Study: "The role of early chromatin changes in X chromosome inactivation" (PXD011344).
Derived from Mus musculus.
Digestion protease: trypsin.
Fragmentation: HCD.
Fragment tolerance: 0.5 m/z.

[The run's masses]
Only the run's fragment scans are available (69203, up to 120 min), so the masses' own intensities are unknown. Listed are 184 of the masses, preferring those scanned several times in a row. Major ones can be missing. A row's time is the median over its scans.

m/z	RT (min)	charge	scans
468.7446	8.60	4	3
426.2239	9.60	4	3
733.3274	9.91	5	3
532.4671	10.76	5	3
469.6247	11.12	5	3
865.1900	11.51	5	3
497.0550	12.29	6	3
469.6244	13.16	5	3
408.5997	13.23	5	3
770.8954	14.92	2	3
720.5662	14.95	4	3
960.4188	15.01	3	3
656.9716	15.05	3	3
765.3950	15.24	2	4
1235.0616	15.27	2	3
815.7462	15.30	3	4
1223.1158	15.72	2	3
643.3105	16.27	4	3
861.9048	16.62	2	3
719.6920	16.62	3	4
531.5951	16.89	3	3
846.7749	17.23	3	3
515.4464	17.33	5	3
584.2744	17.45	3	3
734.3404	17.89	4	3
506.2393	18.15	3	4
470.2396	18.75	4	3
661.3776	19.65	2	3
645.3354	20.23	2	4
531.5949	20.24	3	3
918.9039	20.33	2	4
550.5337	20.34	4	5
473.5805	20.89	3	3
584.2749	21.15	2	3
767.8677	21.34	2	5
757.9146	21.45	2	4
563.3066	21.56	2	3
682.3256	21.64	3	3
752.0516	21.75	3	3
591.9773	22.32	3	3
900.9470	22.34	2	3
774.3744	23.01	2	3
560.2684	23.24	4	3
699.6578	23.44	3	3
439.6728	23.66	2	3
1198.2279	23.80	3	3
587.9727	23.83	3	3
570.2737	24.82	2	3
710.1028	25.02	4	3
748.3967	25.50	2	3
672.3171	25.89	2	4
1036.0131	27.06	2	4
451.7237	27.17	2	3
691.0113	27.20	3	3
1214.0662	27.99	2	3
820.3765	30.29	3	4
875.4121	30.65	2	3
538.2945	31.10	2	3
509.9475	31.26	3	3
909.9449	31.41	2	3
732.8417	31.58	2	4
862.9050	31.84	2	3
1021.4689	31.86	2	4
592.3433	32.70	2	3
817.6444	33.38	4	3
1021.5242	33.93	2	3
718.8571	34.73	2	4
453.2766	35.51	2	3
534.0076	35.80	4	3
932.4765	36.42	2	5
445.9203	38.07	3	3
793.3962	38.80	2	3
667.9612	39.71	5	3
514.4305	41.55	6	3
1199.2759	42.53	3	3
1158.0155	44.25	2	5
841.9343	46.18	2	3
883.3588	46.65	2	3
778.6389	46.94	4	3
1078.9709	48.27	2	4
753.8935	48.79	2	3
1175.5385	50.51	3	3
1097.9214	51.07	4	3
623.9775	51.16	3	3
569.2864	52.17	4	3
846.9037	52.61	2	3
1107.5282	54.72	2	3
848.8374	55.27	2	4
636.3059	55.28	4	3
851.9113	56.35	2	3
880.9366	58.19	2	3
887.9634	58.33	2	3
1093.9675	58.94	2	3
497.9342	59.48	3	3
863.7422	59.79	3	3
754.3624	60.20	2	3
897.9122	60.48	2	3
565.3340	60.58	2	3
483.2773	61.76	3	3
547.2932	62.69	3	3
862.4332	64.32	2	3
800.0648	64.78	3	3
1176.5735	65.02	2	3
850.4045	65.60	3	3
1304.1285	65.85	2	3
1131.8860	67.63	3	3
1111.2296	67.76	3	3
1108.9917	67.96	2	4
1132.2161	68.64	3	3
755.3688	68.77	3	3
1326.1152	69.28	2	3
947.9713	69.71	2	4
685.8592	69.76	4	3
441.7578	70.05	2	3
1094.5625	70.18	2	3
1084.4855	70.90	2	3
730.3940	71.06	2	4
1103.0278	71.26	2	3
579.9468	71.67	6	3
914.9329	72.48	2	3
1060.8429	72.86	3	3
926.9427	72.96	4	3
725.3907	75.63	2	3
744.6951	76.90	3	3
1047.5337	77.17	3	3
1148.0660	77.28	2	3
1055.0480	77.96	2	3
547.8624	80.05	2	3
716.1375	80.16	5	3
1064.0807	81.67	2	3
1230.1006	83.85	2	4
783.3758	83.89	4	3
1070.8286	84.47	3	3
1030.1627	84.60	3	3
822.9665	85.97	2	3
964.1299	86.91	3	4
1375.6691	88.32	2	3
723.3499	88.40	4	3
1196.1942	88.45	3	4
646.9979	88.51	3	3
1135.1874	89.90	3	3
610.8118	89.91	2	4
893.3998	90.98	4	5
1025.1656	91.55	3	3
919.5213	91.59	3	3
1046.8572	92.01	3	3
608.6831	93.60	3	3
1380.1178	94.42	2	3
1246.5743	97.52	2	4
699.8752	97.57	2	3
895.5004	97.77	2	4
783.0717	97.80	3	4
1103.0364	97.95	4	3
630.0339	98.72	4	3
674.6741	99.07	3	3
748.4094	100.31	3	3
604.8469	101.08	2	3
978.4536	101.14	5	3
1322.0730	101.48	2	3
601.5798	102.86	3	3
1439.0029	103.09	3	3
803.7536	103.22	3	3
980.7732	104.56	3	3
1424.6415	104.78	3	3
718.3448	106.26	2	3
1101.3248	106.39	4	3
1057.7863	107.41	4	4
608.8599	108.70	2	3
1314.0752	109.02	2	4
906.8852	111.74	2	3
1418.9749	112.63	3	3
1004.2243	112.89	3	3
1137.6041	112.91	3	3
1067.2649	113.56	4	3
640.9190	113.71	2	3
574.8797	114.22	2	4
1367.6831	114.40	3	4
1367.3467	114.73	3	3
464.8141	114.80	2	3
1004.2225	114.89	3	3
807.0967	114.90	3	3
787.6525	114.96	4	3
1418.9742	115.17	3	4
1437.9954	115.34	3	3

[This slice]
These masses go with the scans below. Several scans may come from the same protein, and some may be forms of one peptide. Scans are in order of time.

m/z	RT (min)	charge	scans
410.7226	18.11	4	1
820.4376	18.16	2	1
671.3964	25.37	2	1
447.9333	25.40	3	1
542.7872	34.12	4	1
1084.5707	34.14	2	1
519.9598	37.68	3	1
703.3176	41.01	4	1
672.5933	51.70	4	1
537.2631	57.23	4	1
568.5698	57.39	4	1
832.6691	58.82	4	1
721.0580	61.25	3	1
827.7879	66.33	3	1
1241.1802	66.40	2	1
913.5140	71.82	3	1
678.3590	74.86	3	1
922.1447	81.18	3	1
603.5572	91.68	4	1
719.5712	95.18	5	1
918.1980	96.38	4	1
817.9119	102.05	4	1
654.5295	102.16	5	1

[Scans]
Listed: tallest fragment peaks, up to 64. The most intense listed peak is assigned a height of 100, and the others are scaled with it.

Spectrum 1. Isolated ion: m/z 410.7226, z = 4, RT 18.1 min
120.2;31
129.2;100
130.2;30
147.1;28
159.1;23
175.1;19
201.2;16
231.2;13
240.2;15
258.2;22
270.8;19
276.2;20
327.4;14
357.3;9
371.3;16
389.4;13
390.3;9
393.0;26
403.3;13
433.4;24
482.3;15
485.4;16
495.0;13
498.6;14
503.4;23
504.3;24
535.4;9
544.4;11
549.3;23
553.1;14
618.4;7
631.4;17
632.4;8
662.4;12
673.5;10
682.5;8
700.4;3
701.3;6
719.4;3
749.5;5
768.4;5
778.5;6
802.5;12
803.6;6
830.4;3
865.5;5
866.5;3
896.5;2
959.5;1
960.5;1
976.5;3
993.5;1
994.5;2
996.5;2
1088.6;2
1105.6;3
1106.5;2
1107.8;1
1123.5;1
Proposed sequence: LKEFQESFKNIEK - firm
Protein: Microtubule-actin cross-linking factor 1, isoforms 1/2/3/4 (Macf1, Q9QXZ0)
Marked peaks: 120.2 [F immonium] | 129.2 [y1-H2O+] | 147.1 [y1+] | 258.2 [y2-H2O+] | 276.2 [y2+] | 371.3 [b3+] | 389.4 [y3+] | 433.4 [y7++] | 485.4 [y4-H2O+] | 503.4 [y4+] | 618.4 [a5+] | 631.4 [y5+] | 632.4 [y5+ 13C] | 778.5 [y6+] | 865.5 [y7+] | 866.5 [y7+ 13C] | 976.5 [y8-H2O+] | 994.5 [y8+] | 1105.6 [y9-NH3+] | 1106.5 [y9-NH3+ 13C]

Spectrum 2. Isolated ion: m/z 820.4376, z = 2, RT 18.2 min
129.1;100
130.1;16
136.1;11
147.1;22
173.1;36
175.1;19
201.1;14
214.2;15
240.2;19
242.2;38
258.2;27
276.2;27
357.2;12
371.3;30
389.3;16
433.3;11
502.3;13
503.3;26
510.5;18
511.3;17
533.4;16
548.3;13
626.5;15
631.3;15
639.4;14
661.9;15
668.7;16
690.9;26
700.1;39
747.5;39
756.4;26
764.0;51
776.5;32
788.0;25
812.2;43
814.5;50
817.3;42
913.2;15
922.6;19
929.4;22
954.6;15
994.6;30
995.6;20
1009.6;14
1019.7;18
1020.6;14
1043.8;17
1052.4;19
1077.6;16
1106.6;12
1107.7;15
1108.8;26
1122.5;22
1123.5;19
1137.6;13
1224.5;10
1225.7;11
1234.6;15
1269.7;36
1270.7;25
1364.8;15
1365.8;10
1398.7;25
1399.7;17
The same neutral mass as scan 1, at another charge and at about the same time. Shared peaks include that scan's b3+, y1+, y2+, y3+, y4+, y5+, y7++ and y8+.
Proposed sequence: LKEFQESFKNIEK - firm
Protein: Microtubule-actin cross-linking factor 1, isoforms 1/2/3/4 (Macf1, Q9QXZ0)
Marked peaks: 129.1 [y1-H2O+] | 147.1 [y1+] | 214.2 [a2+] | 242.2 [b2+] | 258.2 [y2-H2O+] | 276.2 [y2+] | 371.3 [b3+] | 389.3 [y3+] | 433.3 [y7++] | 503.3 [y4+] | 626.5 [b10++ or y10-H2O++] | 631.3 [y5+] | 700.1 [y11++] | 747.5 [b12++] | 764.0 [y12++] | 994.6 [y8+] | 995.6 [y8+ 13C] | 1009.6 [b8+] | 1122.5 [y9+] | 1123.5 [y9+ 13C] | 1137.6 [b9+] | 1234.6 [b10-NH3+] | 1269.7 [y10+] | 1270.7 [y10+ 13C] | 1364.8 [b11+] | 1365.8 [b11+ 13C] | 1398.7 [y11+] | 1399.7 [y11+ 13C]

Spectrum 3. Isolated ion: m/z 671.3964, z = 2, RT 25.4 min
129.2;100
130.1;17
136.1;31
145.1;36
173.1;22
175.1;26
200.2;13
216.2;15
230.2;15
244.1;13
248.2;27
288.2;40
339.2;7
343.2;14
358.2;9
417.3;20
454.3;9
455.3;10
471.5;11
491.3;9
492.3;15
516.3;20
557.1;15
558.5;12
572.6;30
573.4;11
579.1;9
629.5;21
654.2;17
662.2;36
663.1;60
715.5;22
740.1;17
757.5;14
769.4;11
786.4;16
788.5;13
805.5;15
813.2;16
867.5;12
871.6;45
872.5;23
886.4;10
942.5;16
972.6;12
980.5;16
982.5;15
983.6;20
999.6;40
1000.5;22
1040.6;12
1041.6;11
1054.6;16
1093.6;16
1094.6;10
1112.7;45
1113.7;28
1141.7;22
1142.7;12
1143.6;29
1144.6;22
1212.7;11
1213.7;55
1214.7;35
Proposed sequence: KTLQNQLVELR - firm
Protein: Microtubule-actin cross-linking factor 1, isoforms 1/2/3/4 (Macf1, Q9QXZ0)
Marked peaks: 175.1 [y1+] | 230.2 [b2+] | 288.2 [y2+] | 343.2 [b3+] | 417.3 [y3+] | 454.3 [b4-NH3+] | 471.5 [b4+] | 516.3 [y4+] | 557.1 [y9++] | 629.5 [y5+] | 662.2 [p-H2O++] | 757.5 [y6+] | 871.6 [y7+] | 872.5 [y7+ 13C] | 982.5 [y8-NH3+] | 999.6 [y8+] | 1000.5 [y8+ 13C] | 1054.6 [b9+] | 1112.7 [y9+] | 1113.7 [y9+ 13C] | 1213.7 [y10+] | 1214.7 [y10+ 13C]

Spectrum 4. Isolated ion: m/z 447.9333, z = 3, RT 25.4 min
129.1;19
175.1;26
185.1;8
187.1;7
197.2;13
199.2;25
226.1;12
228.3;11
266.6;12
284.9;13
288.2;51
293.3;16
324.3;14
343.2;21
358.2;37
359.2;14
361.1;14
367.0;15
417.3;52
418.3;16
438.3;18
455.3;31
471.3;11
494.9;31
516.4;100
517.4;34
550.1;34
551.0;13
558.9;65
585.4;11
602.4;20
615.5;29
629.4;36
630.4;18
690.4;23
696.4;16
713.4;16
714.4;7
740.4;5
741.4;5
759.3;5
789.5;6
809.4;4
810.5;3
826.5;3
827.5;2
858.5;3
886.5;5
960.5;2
The same neutral mass as scan 3, at another charge and at about the same time. The peaks in common include scan 3's b3+, b4+, y1+, y2+, y3+, y4+ and y5+.
Proposed sequence: KTLQNQLVELR - firm
Protein: Microtubule-actin cross-linking factor 1, isoforms 1/2/3/4 (Macf1, Q9QXZ0)
Marked peaks: 175.1 [y1+] | 288.2 [y2+] | 293.3 [b5++] | 343.2 [b3+] | 417.3 [y3+] | 418.3 [y3+ 13C] | 471.3 [b4+] | 516.4 [y4+] | 517.4 [y4+ 13C] | 585.4 [b5+] | 629.4 [y5+] | 630.4 [y5+ 13C] | 696.4 [b6-NH3+] | 713.4 [b6+] | 714.4 [b6+ 13C] | 740.4 [y6-NH3+] | 809.4 [b7-NH3+] | 826.5 [b7+]

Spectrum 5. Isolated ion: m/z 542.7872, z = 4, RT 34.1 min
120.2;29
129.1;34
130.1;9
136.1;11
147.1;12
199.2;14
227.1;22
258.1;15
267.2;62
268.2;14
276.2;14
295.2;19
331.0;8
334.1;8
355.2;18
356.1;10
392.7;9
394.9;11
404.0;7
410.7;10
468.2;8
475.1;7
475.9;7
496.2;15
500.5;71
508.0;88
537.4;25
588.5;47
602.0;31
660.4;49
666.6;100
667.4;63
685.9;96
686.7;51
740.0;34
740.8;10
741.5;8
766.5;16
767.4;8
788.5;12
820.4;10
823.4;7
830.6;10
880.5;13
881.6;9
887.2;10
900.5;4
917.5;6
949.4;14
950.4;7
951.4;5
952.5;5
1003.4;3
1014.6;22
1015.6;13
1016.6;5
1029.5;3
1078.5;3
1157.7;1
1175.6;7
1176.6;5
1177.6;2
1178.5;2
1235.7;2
Proposed sequence: IGPQLKELNPEEGKMVEEK - firm
Protein: Microtubule-actin cross-linking factor 1, isoforms 1/2/3/4 (Macf1, Q9QXZ0)
Marked peaks: 129.1 [y1-H2O+] | 147.1 [y1+] | 258.1 [y2-H2O+] | 276.2 [y2+] | 392.7 [y10+++] | 410.7 [y7++] | 588.5 [y10++] | 685.9 [y18+++] | 766.5 [b7+ or y13++] | 820.4 [y7+] | 830.6 [y14++] | 887.2 [y15++] | 949.4 [y8+] | 950.4 [y8+ 13C] | 1078.5 [y9+] | 1175.6 [y10+] | 1176.6 [y10+ 13C]

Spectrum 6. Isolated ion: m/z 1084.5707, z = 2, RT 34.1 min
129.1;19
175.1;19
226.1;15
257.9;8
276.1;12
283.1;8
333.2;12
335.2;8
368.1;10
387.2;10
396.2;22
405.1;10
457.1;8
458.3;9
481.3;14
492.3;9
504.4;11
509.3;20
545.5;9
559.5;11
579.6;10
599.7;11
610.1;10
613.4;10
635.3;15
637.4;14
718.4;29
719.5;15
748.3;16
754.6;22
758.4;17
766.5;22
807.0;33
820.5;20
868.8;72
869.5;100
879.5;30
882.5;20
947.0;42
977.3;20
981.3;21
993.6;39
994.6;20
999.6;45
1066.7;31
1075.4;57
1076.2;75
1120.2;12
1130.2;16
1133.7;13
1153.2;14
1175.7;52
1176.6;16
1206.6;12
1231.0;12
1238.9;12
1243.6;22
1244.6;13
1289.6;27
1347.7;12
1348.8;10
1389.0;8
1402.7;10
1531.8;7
The same neutral mass as scan 5, at another charge and at about the same time. The peaks in common include that scan's y2+, y7+ and y10+.
Proposed sequence: IGPQLKELNPEEGKMVEEK - firm
Protein: Microtubule-actin cross-linking factor 1, isoforms 1/2/3/4 (Macf1, Q9QXZ0)
Marked peaks: 129.1 [y1-H2O+] | 276.1 [y2+] | 387.2 [y3-H2O+] | 396.2 [b4+] | 405.1 [y3+] | 481.3 [a5+] | 492.3 [b5-NH3+] | 504.4 [y4+] | 509.3 [b5+] | 635.3 [y5+] | 637.4 [b6+] | 766.5 [b7+] | 820.5 [y7+] | 879.5 [b8+] | 882.5 [b16++] | 947.0 [b17++] | 993.6 [b9+] | 994.6 [b9+ 13C] | 999.6 [y17++] | 1075.4 [p-H2O++] | 1175.7 [y10+] | 1176.6 [y10+ 13C] | 1289.6 [y11+] | 1402.7 [y12+] | 1531.8 [y13+]

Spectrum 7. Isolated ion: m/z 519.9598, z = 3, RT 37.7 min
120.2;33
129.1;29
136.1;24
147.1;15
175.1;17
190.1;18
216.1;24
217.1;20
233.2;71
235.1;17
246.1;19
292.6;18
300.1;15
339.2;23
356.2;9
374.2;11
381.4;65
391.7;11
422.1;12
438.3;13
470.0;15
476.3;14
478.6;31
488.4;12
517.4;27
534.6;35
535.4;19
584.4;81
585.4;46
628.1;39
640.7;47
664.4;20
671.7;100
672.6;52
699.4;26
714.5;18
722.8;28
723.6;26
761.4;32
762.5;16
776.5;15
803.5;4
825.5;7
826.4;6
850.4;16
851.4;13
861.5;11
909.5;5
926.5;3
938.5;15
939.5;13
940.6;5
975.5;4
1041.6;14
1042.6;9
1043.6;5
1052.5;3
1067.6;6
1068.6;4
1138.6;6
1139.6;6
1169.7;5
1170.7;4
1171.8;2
Proposed sequence: LFQKDQVDPLQVK - firm
Protein: Microtubule-actin cross-linking factor 1, isoforms 1/2/3/4 (Macf1, Q9QXZ0)
Marked peaks: 120.2 [F immonium] | 129.1 [y1-H2O+] | 147.1 [y1+] | 233.2 [a2+] | 246.1 [y2+] | 356.2 [y3-H2O+] | 374.2 [y3+] | 517.4 [b4+] | 584.4 [y5+] | 699.4 [y6+] | 722.8 [y12++] | 909.5 [y8-NH3+] | 926.5 [y8+] | 1041.6 [y9+] | 1042.6 [y9+ 13C] | 1169.7 [y10+] | 1170.7 [y10+ 13C]

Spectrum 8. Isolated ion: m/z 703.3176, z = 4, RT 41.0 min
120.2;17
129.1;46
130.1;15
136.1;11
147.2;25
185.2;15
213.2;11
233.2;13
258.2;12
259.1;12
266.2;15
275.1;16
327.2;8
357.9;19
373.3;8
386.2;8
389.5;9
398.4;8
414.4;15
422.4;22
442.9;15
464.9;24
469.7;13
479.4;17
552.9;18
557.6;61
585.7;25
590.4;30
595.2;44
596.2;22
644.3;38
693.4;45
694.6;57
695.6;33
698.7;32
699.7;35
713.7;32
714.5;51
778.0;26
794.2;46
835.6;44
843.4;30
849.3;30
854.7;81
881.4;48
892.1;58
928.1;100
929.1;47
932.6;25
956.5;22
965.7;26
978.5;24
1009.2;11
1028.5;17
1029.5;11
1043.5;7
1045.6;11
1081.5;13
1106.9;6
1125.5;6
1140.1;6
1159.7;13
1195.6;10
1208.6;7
Proposed sequence: HKDSMDELFSHRGEIFSTCGEEQK - firm
Protein: Microtubule-actin cross-linking factor 1, isoforms 1/2/3/4 (Macf1, Q9QXZ0)
Marked peaks: 120.2 [F immonium] | 129.1 [y1-H2O+] | 147.2 [y1+] | 258.2 [y2-NH3+] | 266.2 [b2+] | 275.1 [y2+] | 357.9 [b6++] | 386.2 [y3-H2O+] | 422.4 [b7++] | 557.6 [b14+++] | 590.4 [y5+] | 595.2 [b15+++] | 644.3 [b16+++] | 693.4 [y6+] | 835.6 [b14++] | 843.4 [b7+] | 849.3 [y22+++] | 854.7 [y15++] | 881.4 [y8+] | 892.1 [b15++] | 928.1 [y16++] | 956.5 [b8+] | 965.7 [b16++] | 1009.2 [b17++] | 1028.5 [y9+] | 1029.5 [y9+ 13C] | 1106.9 [y19++]

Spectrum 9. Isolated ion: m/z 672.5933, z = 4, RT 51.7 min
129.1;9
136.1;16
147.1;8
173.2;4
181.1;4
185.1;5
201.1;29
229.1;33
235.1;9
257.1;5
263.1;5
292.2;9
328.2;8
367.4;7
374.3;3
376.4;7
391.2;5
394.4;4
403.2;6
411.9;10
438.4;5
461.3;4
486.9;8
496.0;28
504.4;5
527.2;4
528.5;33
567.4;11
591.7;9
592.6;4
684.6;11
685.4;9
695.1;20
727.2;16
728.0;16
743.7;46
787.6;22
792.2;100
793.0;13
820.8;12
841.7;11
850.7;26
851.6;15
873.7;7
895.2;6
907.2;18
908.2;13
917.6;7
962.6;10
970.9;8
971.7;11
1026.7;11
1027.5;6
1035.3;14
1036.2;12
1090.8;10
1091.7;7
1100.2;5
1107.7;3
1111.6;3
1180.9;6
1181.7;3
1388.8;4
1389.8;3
Proposed sequence: VEVYQQQIEMEKLNHQGELMLK - firm
Protein: Microtubule-actin cross-linking factor 1, isoforms 1/2/3/4 (Macf1, Q9QXZ0)
Marked peaks: 129.1 [y1-H2O+] | 136.1 [Y immonium] | 147.1 [y1+] | 201.1 [a2+] | 229.1 [b2+] | 328.2 [b3+] | 391.2 [y3+] | 504.4 [y4+] | 567.4 [y14+++] | 787.6 [y19+++] | 820.8 [y20+++] | 850.7 [y14++] | 907.2 [y15++] | 970.9 [y16++] | 1035.3 [y17++] | 1180.9 [y19++]

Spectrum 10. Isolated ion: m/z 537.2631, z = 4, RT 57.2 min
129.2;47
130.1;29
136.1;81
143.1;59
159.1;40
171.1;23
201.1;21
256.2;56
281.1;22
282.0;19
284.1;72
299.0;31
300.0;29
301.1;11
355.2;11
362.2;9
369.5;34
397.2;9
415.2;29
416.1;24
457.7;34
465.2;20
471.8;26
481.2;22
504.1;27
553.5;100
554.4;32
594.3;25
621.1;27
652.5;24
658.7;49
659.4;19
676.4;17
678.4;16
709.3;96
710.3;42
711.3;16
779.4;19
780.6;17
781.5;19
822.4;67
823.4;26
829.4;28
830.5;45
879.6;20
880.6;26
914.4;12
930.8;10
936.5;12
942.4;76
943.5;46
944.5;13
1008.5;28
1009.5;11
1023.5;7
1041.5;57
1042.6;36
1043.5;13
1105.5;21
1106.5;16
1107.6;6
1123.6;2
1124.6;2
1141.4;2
Proposed sequence: YQGHVEDLVPWIDECKSK - firm
Protein: Microtubule-actin cross-linking factor 1, isoforms 1/2/3/4 (Macf1, Q9QXZ0)
Marked peaks: 129.2 [y1-H2O+] | 136.1 [Y immonium] | 159.1 [W immonium] | 355.2 [y6++] | 362.2 [y3+] | 369.5 [y9+++] | 415.2 [b7++] | 465.2 [y4+] | 471.8 [b8++] | 553.5 [y9++] | 594.3 [y5+] | 659.4 [y11++] | 709.3 [y6+] | 710.3 [y6+ 13C] | 781.5 [y13++] | 822.4 [y7+] | 823.4 [y7+ 13C] | 829.4 [b7+] | 942.4 [b8+] | 943.5 [b8+ 13C] | 1008.5 [y8+] | 1009.5 [y8+ 13C] | 1023.5 [b9-H2O+] | 1041.5 [b9+] | 1042.6 [b9+ 13C] | 1105.5 [y9+] | 1106.5 [y9+ 13C]

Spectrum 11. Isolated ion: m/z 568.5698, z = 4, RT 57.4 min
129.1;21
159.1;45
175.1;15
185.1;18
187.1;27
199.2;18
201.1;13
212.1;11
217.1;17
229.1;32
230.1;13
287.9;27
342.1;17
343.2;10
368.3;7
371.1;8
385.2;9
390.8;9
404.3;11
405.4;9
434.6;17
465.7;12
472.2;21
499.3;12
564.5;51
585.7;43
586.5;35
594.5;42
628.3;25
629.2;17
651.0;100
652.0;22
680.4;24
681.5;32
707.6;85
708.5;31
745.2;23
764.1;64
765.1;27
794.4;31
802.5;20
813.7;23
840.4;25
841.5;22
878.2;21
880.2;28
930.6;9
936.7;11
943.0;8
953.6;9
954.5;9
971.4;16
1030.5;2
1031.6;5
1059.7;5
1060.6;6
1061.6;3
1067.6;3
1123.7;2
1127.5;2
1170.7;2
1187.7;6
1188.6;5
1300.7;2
Proposed sequence: QTTGEEVLLIQEKLDGIKTR - firm
Protein: Microtubule-actin cross-linking factor 1, isoforms 1/2/3/4 (Macf1, Q9QXZ0)
Marked peaks: 175.1 [y1+] | 212.1 [b2-H2O+] | 287.9 [y5++] | 371.1 [b4-NH3+] | 404.3 [y3+] | 434.6 [y11+++] | 472.2 [y12+++] | 499.3 [b5-H2O+ or y4-H2O+] | 585.7 [y15+++ or y10-H2O++] | 594.5 [y10++] | 628.3 [b6-H2O+] | 651.0 [y11++] | 681.5 [y18+++] | 707.6 [y12++] | 745.2 [b7+] | 764.1 [y13++] | 802.5 [y7+] | 813.7 [y14++] | 840.4 [b8-H2O+ or b15-H2O++] | 878.2 [y15++ or b16++] | 930.6 [y8+] | 943.0 [y16++] | 953.6 [b9-H2O+] | 971.4 [b9+ or y17++] | 1059.7 [y9+] | 1067.6 [b10-NH3+] | 1187.7 [y10+] | 1188.6 [y10+ 13C] | 1300.7 [y11+]

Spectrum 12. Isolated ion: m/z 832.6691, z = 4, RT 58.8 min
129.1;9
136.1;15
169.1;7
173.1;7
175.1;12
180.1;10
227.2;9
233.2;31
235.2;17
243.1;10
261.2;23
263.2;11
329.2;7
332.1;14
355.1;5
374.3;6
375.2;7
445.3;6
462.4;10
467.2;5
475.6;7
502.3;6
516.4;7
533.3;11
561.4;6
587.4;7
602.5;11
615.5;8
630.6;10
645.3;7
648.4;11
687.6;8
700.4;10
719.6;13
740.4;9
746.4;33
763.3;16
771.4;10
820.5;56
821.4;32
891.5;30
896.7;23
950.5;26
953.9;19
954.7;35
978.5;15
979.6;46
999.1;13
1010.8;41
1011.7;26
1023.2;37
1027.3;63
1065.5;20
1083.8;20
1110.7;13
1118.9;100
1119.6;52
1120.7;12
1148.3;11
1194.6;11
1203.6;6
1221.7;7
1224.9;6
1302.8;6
Proposed sequence: NDVLAHQATVATVNKAGSELLESSAGDDASSLR selected as M+1 - firm
Protein: Microtubule-actin cross-linking factor 1, isoforms 1/2/3/4 (Macf1, Q9QXZ0)
Marked peaks: 175.1 [y1+] | 329.2 [b3+] | 375.2 [y3+] | 445.3 [y4-NH3+] | 462.4 [y4+] | 475.6 [b9++] | 533.3 [y5+] | 648.4 [y6+] | 746.4 [y7-NH3+] | 763.3 [y7+] | 820.5 [y8+] | 821.4 [y8+ 13C] | 891.5 [y9+] | 950.5 [b9+] | 953.9 [b19++] | 978.5 [y10+] | 1010.8 [b20++] | 1065.5 [y11+] | 1194.6 [y12+] | 1203.6 [b12-H2O+] | 1221.7 [b12+] | 1302.8 [b13-H2O+]

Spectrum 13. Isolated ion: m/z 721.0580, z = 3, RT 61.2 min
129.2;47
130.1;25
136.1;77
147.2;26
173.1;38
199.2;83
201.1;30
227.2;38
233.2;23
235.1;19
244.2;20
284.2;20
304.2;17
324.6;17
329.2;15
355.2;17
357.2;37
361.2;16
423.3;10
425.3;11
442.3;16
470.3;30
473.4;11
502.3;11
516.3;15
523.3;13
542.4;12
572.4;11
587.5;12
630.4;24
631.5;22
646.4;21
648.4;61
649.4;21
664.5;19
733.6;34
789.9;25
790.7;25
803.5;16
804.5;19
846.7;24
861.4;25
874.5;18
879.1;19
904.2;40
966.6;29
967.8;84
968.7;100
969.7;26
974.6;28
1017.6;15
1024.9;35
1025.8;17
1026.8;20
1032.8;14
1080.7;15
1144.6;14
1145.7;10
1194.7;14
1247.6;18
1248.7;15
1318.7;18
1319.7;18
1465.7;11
Proposed sequence: ILGADLIFACGETEKPEVKK - firm
Protein: Microtubule-actin cross-linking factor 1, isoforms 1/2/3/4 (Macf1, Q9QXZ0)
Marked peaks: 129.2 [y1-H2O+] | 147.2 [y1+] | 199.2 [a2+] | 227.2 [b2+] | 284.2 [b3+] | 355.2 [b4+] | 442.3 [a5+] | 470.3 [b5+] | 733.6 [y13++] | 789.9 [y14++] | 846.7 [y15++] | 904.2 [y16++] | 967.8 [y18++] | 1017.6 [b10+] | 1024.9 [y19++] | 1144.6 [y10+] | 1145.7 [y10+ 13C] | 1247.6 [y11+] | 1248.7 [y11+ 13C] | 1318.7 [y12+] | 1319.7 [y12+ 13C] | 1465.7 [y13+]

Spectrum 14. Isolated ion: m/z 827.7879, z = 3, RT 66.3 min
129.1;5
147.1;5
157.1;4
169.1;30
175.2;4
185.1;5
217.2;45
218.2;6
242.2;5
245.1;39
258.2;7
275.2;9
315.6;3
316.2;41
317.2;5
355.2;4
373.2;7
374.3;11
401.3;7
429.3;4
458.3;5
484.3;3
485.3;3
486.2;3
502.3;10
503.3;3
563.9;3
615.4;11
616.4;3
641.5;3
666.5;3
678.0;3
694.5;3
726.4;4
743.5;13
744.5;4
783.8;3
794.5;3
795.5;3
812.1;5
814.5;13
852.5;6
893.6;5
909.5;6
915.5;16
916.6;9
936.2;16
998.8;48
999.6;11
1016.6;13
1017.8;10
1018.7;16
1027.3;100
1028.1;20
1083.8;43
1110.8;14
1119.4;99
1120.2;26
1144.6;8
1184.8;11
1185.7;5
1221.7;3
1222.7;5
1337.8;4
Proposed sequence: LMALGPIRLEQDQTTAQLQVQK - firm
Protein: Microtubule-actin cross-linking factor 1, isoforms 1/2/3/4 (Macf1, Q9QXZ0)
Marked peaks: 129.1 [y1-H2O+] | 147.1 [y1+] | 217.2 [a2+] | 245.1 [b2+] | 258.2 [y2-NH3+] | 275.2 [y2+] | 316.2 [b3+] | 374.3 [y3+] | 401.3 [a4+] | 429.3 [b4+] | 484.3 [y4-H2O+] | 485.3 [y4-NH3+] | 486.2 [b5+] | 502.3 [y4+] | 503.3 [y4+ 13C] | 615.4 [y5+] | 616.4 [y5+ 13C] | 694.5 [y12++] | 726.4 [y6-NH3+] | 743.5 [y6+] | 744.5 [y6+ 13C] | 814.5 [y7+] | 852.5 [b8+] | 893.6 [y15++] | 915.5 [y8+] | 916.6 [y8+ 13C] | 998.8 [y17++] | 1016.6 [y9+] | 1017.8 [y9+ 13C] | 1027.3 [y18++] | 1083.8 [y19++] | 1119.4 [y20++] | 1144.6 [y10+] | 1184.8 [y21++] | 1222.7 [b11+] | 1337.8 [b12+]

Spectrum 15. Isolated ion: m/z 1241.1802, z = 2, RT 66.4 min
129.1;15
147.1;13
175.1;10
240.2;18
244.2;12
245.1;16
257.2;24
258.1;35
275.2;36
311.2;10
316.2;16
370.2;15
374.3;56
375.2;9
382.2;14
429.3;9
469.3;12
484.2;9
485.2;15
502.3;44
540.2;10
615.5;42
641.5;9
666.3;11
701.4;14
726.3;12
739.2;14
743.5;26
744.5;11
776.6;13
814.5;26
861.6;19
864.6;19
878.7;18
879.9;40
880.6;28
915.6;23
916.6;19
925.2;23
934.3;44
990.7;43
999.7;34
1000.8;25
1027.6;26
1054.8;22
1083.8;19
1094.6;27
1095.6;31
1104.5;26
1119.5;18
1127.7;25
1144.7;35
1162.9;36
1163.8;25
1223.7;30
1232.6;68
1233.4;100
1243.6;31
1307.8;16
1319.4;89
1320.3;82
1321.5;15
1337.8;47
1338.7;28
Same neutral mass as scan 14, at another charge and at about the same time. Recurring here: that scan's y3+, y4+, y5+, y6+, y7+, y8+, y10+ and y19++.
Proposed sequence: LMALGPIRLEQDQTTAQLQVQK - firm
Protein: Microtubule-actin cross-linking factor 1, isoforms 1/2/3/4 (Macf1, Q9QXZ0)
Marked peaks: 147.1 [y1+] | 245.1 [b2+] | 257.2 [y2-H2O+] | 275.2 [y2+] | 316.2 [b3+] | 374.3 [y3+] | 375.2 [y3+ 13C] | 429.3 [b4+] | 484.2 [y4-H2O+] | 485.2 [y4-NH3+] | 502.3 [y4+] | 615.5 [y5+] | 743.5 [y6+] | 744.5 [y6+ 13C] | 814.5 [y7+] | 915.6 [y8+] | 990.7 [b18++] | 1054.8 [b19++] | 1083.8 [y19++] | 1094.6 [b10+] | 1144.7 [y10+] | 1232.6 [p-H2O++] | 1337.8 [b12+] | 1338.7 [b12+ 13C]

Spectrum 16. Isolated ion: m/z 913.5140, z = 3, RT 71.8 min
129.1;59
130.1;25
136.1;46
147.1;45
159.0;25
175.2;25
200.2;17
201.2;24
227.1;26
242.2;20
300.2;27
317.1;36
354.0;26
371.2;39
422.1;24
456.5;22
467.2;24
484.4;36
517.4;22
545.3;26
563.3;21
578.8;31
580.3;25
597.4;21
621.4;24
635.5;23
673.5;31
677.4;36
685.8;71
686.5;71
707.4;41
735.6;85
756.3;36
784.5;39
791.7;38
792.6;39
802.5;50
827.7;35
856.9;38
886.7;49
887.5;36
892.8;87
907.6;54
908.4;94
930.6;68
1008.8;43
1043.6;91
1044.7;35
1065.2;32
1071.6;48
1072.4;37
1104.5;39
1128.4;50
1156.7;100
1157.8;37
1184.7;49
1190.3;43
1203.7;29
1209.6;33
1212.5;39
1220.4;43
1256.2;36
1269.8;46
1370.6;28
Proposed sequence: NGQALLKQTTGEEVLLIQEKLDGIK - firm
Protein: Microtubule-actin cross-linking factor 1, isoforms 1/2/3/4 (Macf1, Q9QXZ0)
Marked peaks: 129.1 [y1-H2O+] | 147.1 [y1+] | 159.0 [y3++] | 242.2 [y2-H2O+] | 300.2 [b3+] | 317.1 [y3+] | 371.2 [b4+] | 467.2 [b5-NH3+] | 484.4 [b5+] | 545.3 [y5+] | 580.3 [b6-NH3+] | 597.4 [b6+] | 621.4 [b12++] | 635.5 [y11++] | 673.5 [y6+] | 685.8 [b13++] | 707.4 [b7-H2O+] | 735.6 [b14++] | 802.5 [y7+] | 856.9 [y23+++] | 892.8 [y16++] | 907.6 [p-H2O+++] | 930.6 [y8+] | 1043.6 [y9+] | 1044.7 [y9+ 13C] | 1071.6 [y19++] | 1128.4 [y20++] | 1156.7 [y10+] | 1157.8 [y10+ 13C] | 1184.7 [y21++] | 1220.4 [y22++] | 1269.8 [y11+] | 1370.6 [b13+]

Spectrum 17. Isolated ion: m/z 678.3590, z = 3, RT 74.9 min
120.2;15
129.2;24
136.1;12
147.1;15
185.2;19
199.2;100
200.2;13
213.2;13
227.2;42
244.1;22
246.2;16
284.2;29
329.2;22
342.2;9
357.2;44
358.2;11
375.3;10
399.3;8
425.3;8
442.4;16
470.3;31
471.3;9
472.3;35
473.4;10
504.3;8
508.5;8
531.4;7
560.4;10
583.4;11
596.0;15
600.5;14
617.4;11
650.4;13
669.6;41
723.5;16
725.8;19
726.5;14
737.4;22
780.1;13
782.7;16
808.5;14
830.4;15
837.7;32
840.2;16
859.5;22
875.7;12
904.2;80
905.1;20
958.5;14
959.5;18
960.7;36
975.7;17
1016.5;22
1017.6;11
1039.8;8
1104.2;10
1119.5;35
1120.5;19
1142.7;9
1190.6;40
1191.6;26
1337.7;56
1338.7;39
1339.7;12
Against scan 13, this peptide measures about 128.10 Da lighter. Shared peaks include scan 13's b2+, b3+, b5+ and y1+. Moved by the same mass, divided by the ion's charge: that scan's y10+ to 1016.5 (y9+ here), y11+ to 1119.5 (y10+ here), y12+ to 1190.6 (y11+ here), y13+ to 1337.7 (y12+ here), y13++ to 669.6 (y12++ here).
Proposed sequence: ILGADLIFACGETEKPEVK - firm
Protein: Microtubule-actin cross-linking factor 1, isoforms 1/2/3/4 (Macf1, Q9QXZ0)
Marked peaks: 129.2 [y1-H2O+] | 147.1 [y1+] | 199.2 [a2+] | 227.2 [b2+] | 246.2 [y2+] | 284.2 [b3+] | 375.3 [y3+] | 470.3 [b5+] | 471.3 [b5+ 13C] | 472.3 [y4+] | 473.4 [y4+ 13C] | 560.4 [y10++ or y15+++] | 583.4 [b6+] | 596.0 [y11++] | 600.5 [y5+] | 669.6 [y12++] | 725.8 [y13++] | 782.7 [y14++] | 830.4 [y7+] | 840.2 [y15++] | 875.7 [y16++] | 904.2 [y17++] | 959.5 [y8+] | 960.7 [y18++] | 1016.5 [y9+] | 1119.5 [y10+] | 1120.5 [y10+ 13C] | 1190.6 [y11+] | 1191.6 [y11+ 13C] | 1337.7 [y12+] | 1338.7 [y12+ 13C]

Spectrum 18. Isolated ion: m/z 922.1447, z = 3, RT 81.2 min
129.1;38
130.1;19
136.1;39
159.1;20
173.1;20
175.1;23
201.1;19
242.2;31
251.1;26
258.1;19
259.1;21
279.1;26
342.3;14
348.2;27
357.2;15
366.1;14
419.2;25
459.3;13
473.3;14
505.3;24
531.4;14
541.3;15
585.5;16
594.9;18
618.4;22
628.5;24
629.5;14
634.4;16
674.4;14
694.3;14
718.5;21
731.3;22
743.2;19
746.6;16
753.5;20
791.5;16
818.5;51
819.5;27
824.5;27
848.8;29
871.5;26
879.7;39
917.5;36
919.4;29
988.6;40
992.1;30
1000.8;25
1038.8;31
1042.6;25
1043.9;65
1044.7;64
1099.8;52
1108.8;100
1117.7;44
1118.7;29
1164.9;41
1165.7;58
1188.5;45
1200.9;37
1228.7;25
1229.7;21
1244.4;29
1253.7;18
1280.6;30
Proposed sequence: AVLQEKTECLIQQYEAVSLLNSER - good
Protein: Microtubule-actin cross-linking factor 1, isoforms 1/2/3/4 (Macf1, Q9QXZ0)
Marked peaks: 136.1 [Y immonium] | 175.1 [y1+] | 459.3 [y8++] | 505.3 [y4+] | 541.3 [b5+] | 618.4 [y5+] | 731.3 [y6+] | 743.2 [b13++] | 753.5 [b7-NH3+] | 818.5 [y7+] | 819.5 [y7+ 13C] | 824.5 [b14++] | 917.5 [y8+] | 988.6 [y9+] | 1117.7 [y10+] | 1118.7 [y10+ 13C] | 1228.7 [b11+] | 1229.7 [b11+ 13C] | 1280.6 [y11+]

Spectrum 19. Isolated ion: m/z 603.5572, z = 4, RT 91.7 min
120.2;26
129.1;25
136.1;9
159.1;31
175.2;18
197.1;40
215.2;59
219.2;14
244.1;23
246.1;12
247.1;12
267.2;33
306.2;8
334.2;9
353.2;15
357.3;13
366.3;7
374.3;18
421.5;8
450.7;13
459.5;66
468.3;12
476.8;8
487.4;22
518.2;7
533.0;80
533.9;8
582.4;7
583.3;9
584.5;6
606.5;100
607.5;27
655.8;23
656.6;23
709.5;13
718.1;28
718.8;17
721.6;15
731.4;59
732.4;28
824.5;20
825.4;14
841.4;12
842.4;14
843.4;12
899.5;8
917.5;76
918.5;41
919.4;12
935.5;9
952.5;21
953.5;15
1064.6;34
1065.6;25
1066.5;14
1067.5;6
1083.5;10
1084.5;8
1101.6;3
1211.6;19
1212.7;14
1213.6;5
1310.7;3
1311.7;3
Proposed sequence: EIQDKLDQMVFFWEDIKAR - firm
Protein: Microtubule-actin cross-linking factor 1, isoforms 1/2/3/4 (Macf1, Q9QXZ0)
Marked peaks: 120.2 [F immonium] | 159.1 [W immonium] | 175.2 [y1+] | 215.2 [a2+] | 246.1 [y2+] | 353.2 [b3-H2O+] | 357.3 [y3-NH3+ or y6-H2O++] | 366.3 [y6++] | 374.3 [y3+] | 459.5 [y7++] | 468.3 [b4-H2O+] | 476.8 [b8-H2O++] | 487.4 [y4+] | 533.0 [y8++] | 606.5 [y9++] | 655.8 [y10++] | 709.5 [b6-H2O+] | 721.6 [y11++] | 731.4 [y6+] | 732.4 [y6+ 13C] | 824.5 [b7-H2O+] | 842.4 [b7+] | 899.5 [y14++ or y7-H2O+] | 917.5 [y7+] | 918.5 [y7+ 13C] | 952.5 [b8-H2O+] | 1064.6 [y8+] | 1065.6 [y8+ 13C] | 1083.5 [b17++ or b9-H2O+] | 1101.6 [b9+] | 1211.6 [y9+] | 1212.7 [y9+ 13C] | 1310.7 [y10+] | 1311.7 [y10+ 13C]

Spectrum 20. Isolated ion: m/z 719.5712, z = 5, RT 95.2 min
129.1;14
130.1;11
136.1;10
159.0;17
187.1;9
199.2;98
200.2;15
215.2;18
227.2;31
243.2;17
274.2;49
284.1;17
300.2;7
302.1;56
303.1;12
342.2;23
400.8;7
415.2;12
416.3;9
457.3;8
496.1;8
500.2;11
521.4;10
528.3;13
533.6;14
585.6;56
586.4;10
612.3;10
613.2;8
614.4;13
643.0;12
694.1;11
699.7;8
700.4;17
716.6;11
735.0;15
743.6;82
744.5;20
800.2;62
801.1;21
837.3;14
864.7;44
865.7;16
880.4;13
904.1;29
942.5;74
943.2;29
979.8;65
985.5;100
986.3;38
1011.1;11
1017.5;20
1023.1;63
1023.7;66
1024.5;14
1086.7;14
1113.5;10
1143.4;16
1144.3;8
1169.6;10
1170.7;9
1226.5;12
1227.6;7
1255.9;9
Proposed sequence: LIDWLEDAESHLDSELEISNDPDKIKLQLSK - firm
Protein: Microtubule-actin cross-linking factor 1, isoforms 1/2/3/4 (Macf1, Q9QXZ0)
Marked peaks: 129.1 [y1-H2O+] | 159.0 [W immonium] | 199.2 [a2+] | 227.2 [b2+] | 342.2 [b3+] | 457.3 [y4-H2O+] | 528.3 [b4+] | 585.6 [y10++] | 643.0 [y11++] | 716.6 [y6+] | 743.6 [y13++] | 800.2 [y14++] | 837.3 [y22+++] | 864.7 [y15++] | 880.4 [y23+++] | 904.1 [y24+++] | 942.5 [y25+++] | 985.5 [y17++ or y26+++] | 1023.1 [y27+++] | 1086.7 [y19++] | 1143.4 [y20++] | 1169.6 [y10+] | 1170.7 [y10+ 13C]

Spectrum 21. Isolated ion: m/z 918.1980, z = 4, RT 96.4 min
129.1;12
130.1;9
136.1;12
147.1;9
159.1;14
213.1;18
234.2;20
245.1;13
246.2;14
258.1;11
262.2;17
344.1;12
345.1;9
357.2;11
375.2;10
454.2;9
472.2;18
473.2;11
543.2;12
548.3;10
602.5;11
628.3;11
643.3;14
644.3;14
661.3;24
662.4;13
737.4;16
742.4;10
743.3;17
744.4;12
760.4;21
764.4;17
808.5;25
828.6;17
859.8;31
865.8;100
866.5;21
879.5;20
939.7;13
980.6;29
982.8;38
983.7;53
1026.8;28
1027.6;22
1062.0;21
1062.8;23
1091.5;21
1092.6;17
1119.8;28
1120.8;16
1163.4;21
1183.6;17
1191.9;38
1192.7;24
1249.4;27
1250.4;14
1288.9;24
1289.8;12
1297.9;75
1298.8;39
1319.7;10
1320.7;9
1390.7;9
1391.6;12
Proposed sequence: NFTQGLVEDAPDGSDASPLVHQAEVAQQEFLEVK selected as M+1 - fair
Protein: Microtubule-actin cross-linking factor 1, isoforms 1/2/3/4 (Macf1, Q9QXZ0), if the peptide is right
Marked peaks: 129.1 [y1-H2O+] | 147.1 [y1+] | 234.2 [a2+] | 245.1 [b2-NH3+ or y4++] | 246.2 [y2+] | 262.2 [b2+] | 357.2 [y3-H2O+] | 375.2 [y3+] | 548.3 [b5+] | 643.3 [b6-H2O+] | 661.3 [b6+] | 662.4 [b6+ 13C] | 742.4 [b7-H2O+] | 743.3 [b7-NH3+] | 760.4 [b7+] | 764.4 [y6+] | 828.6 [y14++] | 865.8 [y24+++] | 982.8 [y17++] | 1026.8 [y18++] | 1062.0 [y19++] | 1091.5 [y9+] | 1092.6 [y9+ 13C] | 1119.8 [y20++] | 1163.4 [y21++] | 1191.9 [y22++] | 1249.4 [y23++] | 1297.9 [y24++] | 1319.7 [y11+] | 1320.7 [y11+ 13C] | 1390.7 [y12+ or y26++]

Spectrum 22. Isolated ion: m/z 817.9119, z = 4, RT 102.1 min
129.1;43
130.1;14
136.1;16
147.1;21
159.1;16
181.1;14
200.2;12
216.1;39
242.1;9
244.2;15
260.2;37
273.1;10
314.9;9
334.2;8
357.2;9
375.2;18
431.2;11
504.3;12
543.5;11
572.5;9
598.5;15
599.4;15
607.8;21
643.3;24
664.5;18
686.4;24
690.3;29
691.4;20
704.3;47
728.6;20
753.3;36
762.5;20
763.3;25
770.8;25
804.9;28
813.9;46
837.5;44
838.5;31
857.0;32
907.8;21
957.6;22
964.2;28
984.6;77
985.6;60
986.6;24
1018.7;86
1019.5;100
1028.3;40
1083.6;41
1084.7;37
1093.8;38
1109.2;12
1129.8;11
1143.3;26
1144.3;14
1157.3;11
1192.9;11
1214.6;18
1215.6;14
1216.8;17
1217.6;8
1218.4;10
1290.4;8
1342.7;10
Proposed sequence: SQGADKDLAAKEIQDKLDQMVFFWEDIK - firm
Protein: Microtubule-actin cross-linking factor 1, isoforms 1/2/3/4 (Macf1, Q9QXZ0)
Marked peaks: 129.1 [y1-H2O+] | 147.1 [y1+] | 159.1 [W immonium] | 216.1 [b2+] | 242.1 [y2-H2O+] | 260.2 [y2+] | 273.1 [b3+] | 357.2 [y3-H2O+] | 375.2 [y3+] | 431.2 [a5+] | 504.3 [y4+] | 543.5 [b11++] | 607.8 [b12++ or y9++] | 643.3 [b18+++] | 664.5 [b13++] | 690.3 [y5+] | 728.6 [b14++] | 762.5 [b21+++] | 837.5 [y6+] | 907.8 [y14++] | 957.6 [b10+] | 964.2 [b18++] | 984.6 [y7+] | 985.6 [y7+ 13C] | 1018.7 [y26+++] | 1028.3 [y16++ or b19++] | 1083.6 [y8+] | 1093.8 [b20++] | 1143.3 [b21++] | 1214.6 [y9+ or b12+] | 1216.8 [b22++] | 1290.4 [b23++] | 1342.7 [y10+]

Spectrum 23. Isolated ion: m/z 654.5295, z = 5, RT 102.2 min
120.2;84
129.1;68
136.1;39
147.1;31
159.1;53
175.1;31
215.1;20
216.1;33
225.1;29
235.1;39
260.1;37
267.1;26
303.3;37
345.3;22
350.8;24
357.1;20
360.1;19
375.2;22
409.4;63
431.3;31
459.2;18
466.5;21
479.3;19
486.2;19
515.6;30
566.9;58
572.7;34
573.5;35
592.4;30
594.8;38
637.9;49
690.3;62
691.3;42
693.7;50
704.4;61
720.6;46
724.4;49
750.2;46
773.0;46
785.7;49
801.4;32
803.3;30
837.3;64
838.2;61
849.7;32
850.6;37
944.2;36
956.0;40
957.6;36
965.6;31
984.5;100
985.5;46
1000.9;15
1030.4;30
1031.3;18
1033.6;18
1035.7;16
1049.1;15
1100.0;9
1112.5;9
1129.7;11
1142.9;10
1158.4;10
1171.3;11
The same neutral mass as scan 22, in a different charge state and at about the same time. Shared peaks include that scan's b10+, b21++, y1+, y2+, y3+, y5+, y6+ and y7+.
Proposed sequence: SQGADKDLAAKEIQDKLDQMVFFWEDIK - good
Protein: Microtubule-actin cross-linking factor 1, isoforms 1/2/3/4 (Macf1, Q9QXZ0)
Marked peaks: 120.2 [F immonium] | 129.1 [y1-H2O+] | 147.1 [y1+] | 159.1 [W immonium] | 216.1 [b2+] | 260.1 [y2+] | 357.1 [y3-H2O+] | 375.2 [y3+] | 459.2 [b5+] | 479.3 [b10++] | 486.2 [y4-H2O+ or b14+++] | 690.3 [y5+] | 785.7 [b15++ or y12++] | 837.3 [y6+] | 957.6 [b10+] | 965.6 [b25+++] | 984.5 [y7+] | 985.5 [y7+ 13C] | 1142.9 [b21++]

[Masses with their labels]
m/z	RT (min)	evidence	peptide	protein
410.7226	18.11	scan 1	LKEFQESFKNIEK	Macf1
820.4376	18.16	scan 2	LKEFQESFKNIEK	Macf1
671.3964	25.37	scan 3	KTLQNQLVELR	Macf1
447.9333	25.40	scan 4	KTLQNQLVELR	Macf1
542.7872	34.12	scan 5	IGPQLKELNPEEGKMVEEK	Macf1
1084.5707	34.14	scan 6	IGPQLKELNPEEGKMVEEK	Macf1
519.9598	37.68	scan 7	LFQKDQVDPLQVK	Macf1
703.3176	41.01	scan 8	HKDSMDELFSHRGEIFSTCGEEQK	Macf1
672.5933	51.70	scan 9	VEVYQQQIEMEKLNHQGELMLK	Macf1
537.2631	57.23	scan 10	YQGHVEDLVPWIDECKSK	Macf1
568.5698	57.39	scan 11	QTTGEEVLLIQEKLDGIKTR	Macf1
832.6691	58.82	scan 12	NDVLAHQATVATVNKAGSELLESSAGDDASSLR selected as M+1	Macf1
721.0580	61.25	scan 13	ILGADLIFACGETEKPEVKK	Macf1
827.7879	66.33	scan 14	LMALGPIRLEQDQTTAQLQVQK	Macf1
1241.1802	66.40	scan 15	LMALGPIRLEQDQTTAQLQVQK	Macf1
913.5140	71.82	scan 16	NGQALLKQTTGEEVLLIQEKLDGIK	Macf1
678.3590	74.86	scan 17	ILGADLIFACGETEKPEVK	Macf1
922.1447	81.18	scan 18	AVLQEKTECLIQQYEAVSLLNSER	Macf1
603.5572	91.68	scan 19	EIQDKLDQMVFFWEDIKAR	Macf1
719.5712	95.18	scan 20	LIDWLEDAESHLDSELEISNDPDKIKLQLSK	Macf1
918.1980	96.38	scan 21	NFTQGLVEDAPDGSDASPLVHQAEVAQQEFLEVK selected as M+1 (uncertain)	Macf1, if the peptide is right
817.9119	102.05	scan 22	SQGADKDLAAKEIQDKLDQMVFFWEDIK	Macf1
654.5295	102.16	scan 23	SQGADKDLAAKEIQDKLDQMVFFWEDIK	Macf1

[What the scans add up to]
- Scans 1, 2, 3, 4, 5, 6, 7, 8, 9, 10, 11, 12, 13, 14, 15, 16, 17, 18, 19, 20, 22 and 23: 17 peptides of Microtubule-actin cross-linking factor 1, isoforms 1/2/3/4 (Macf1, Q9QXZ0). These scans cover residues 4835-4845, 4872-4889, 4976-4988, 5237-5249, 5475-5501, 5653-5674, 5683-5730, 5802-5820, 5918-5947, 6022-6041, 6117-6138, 6227-6259 and 6519-6549 of its 7354 residues. Scan 21 may belong here too.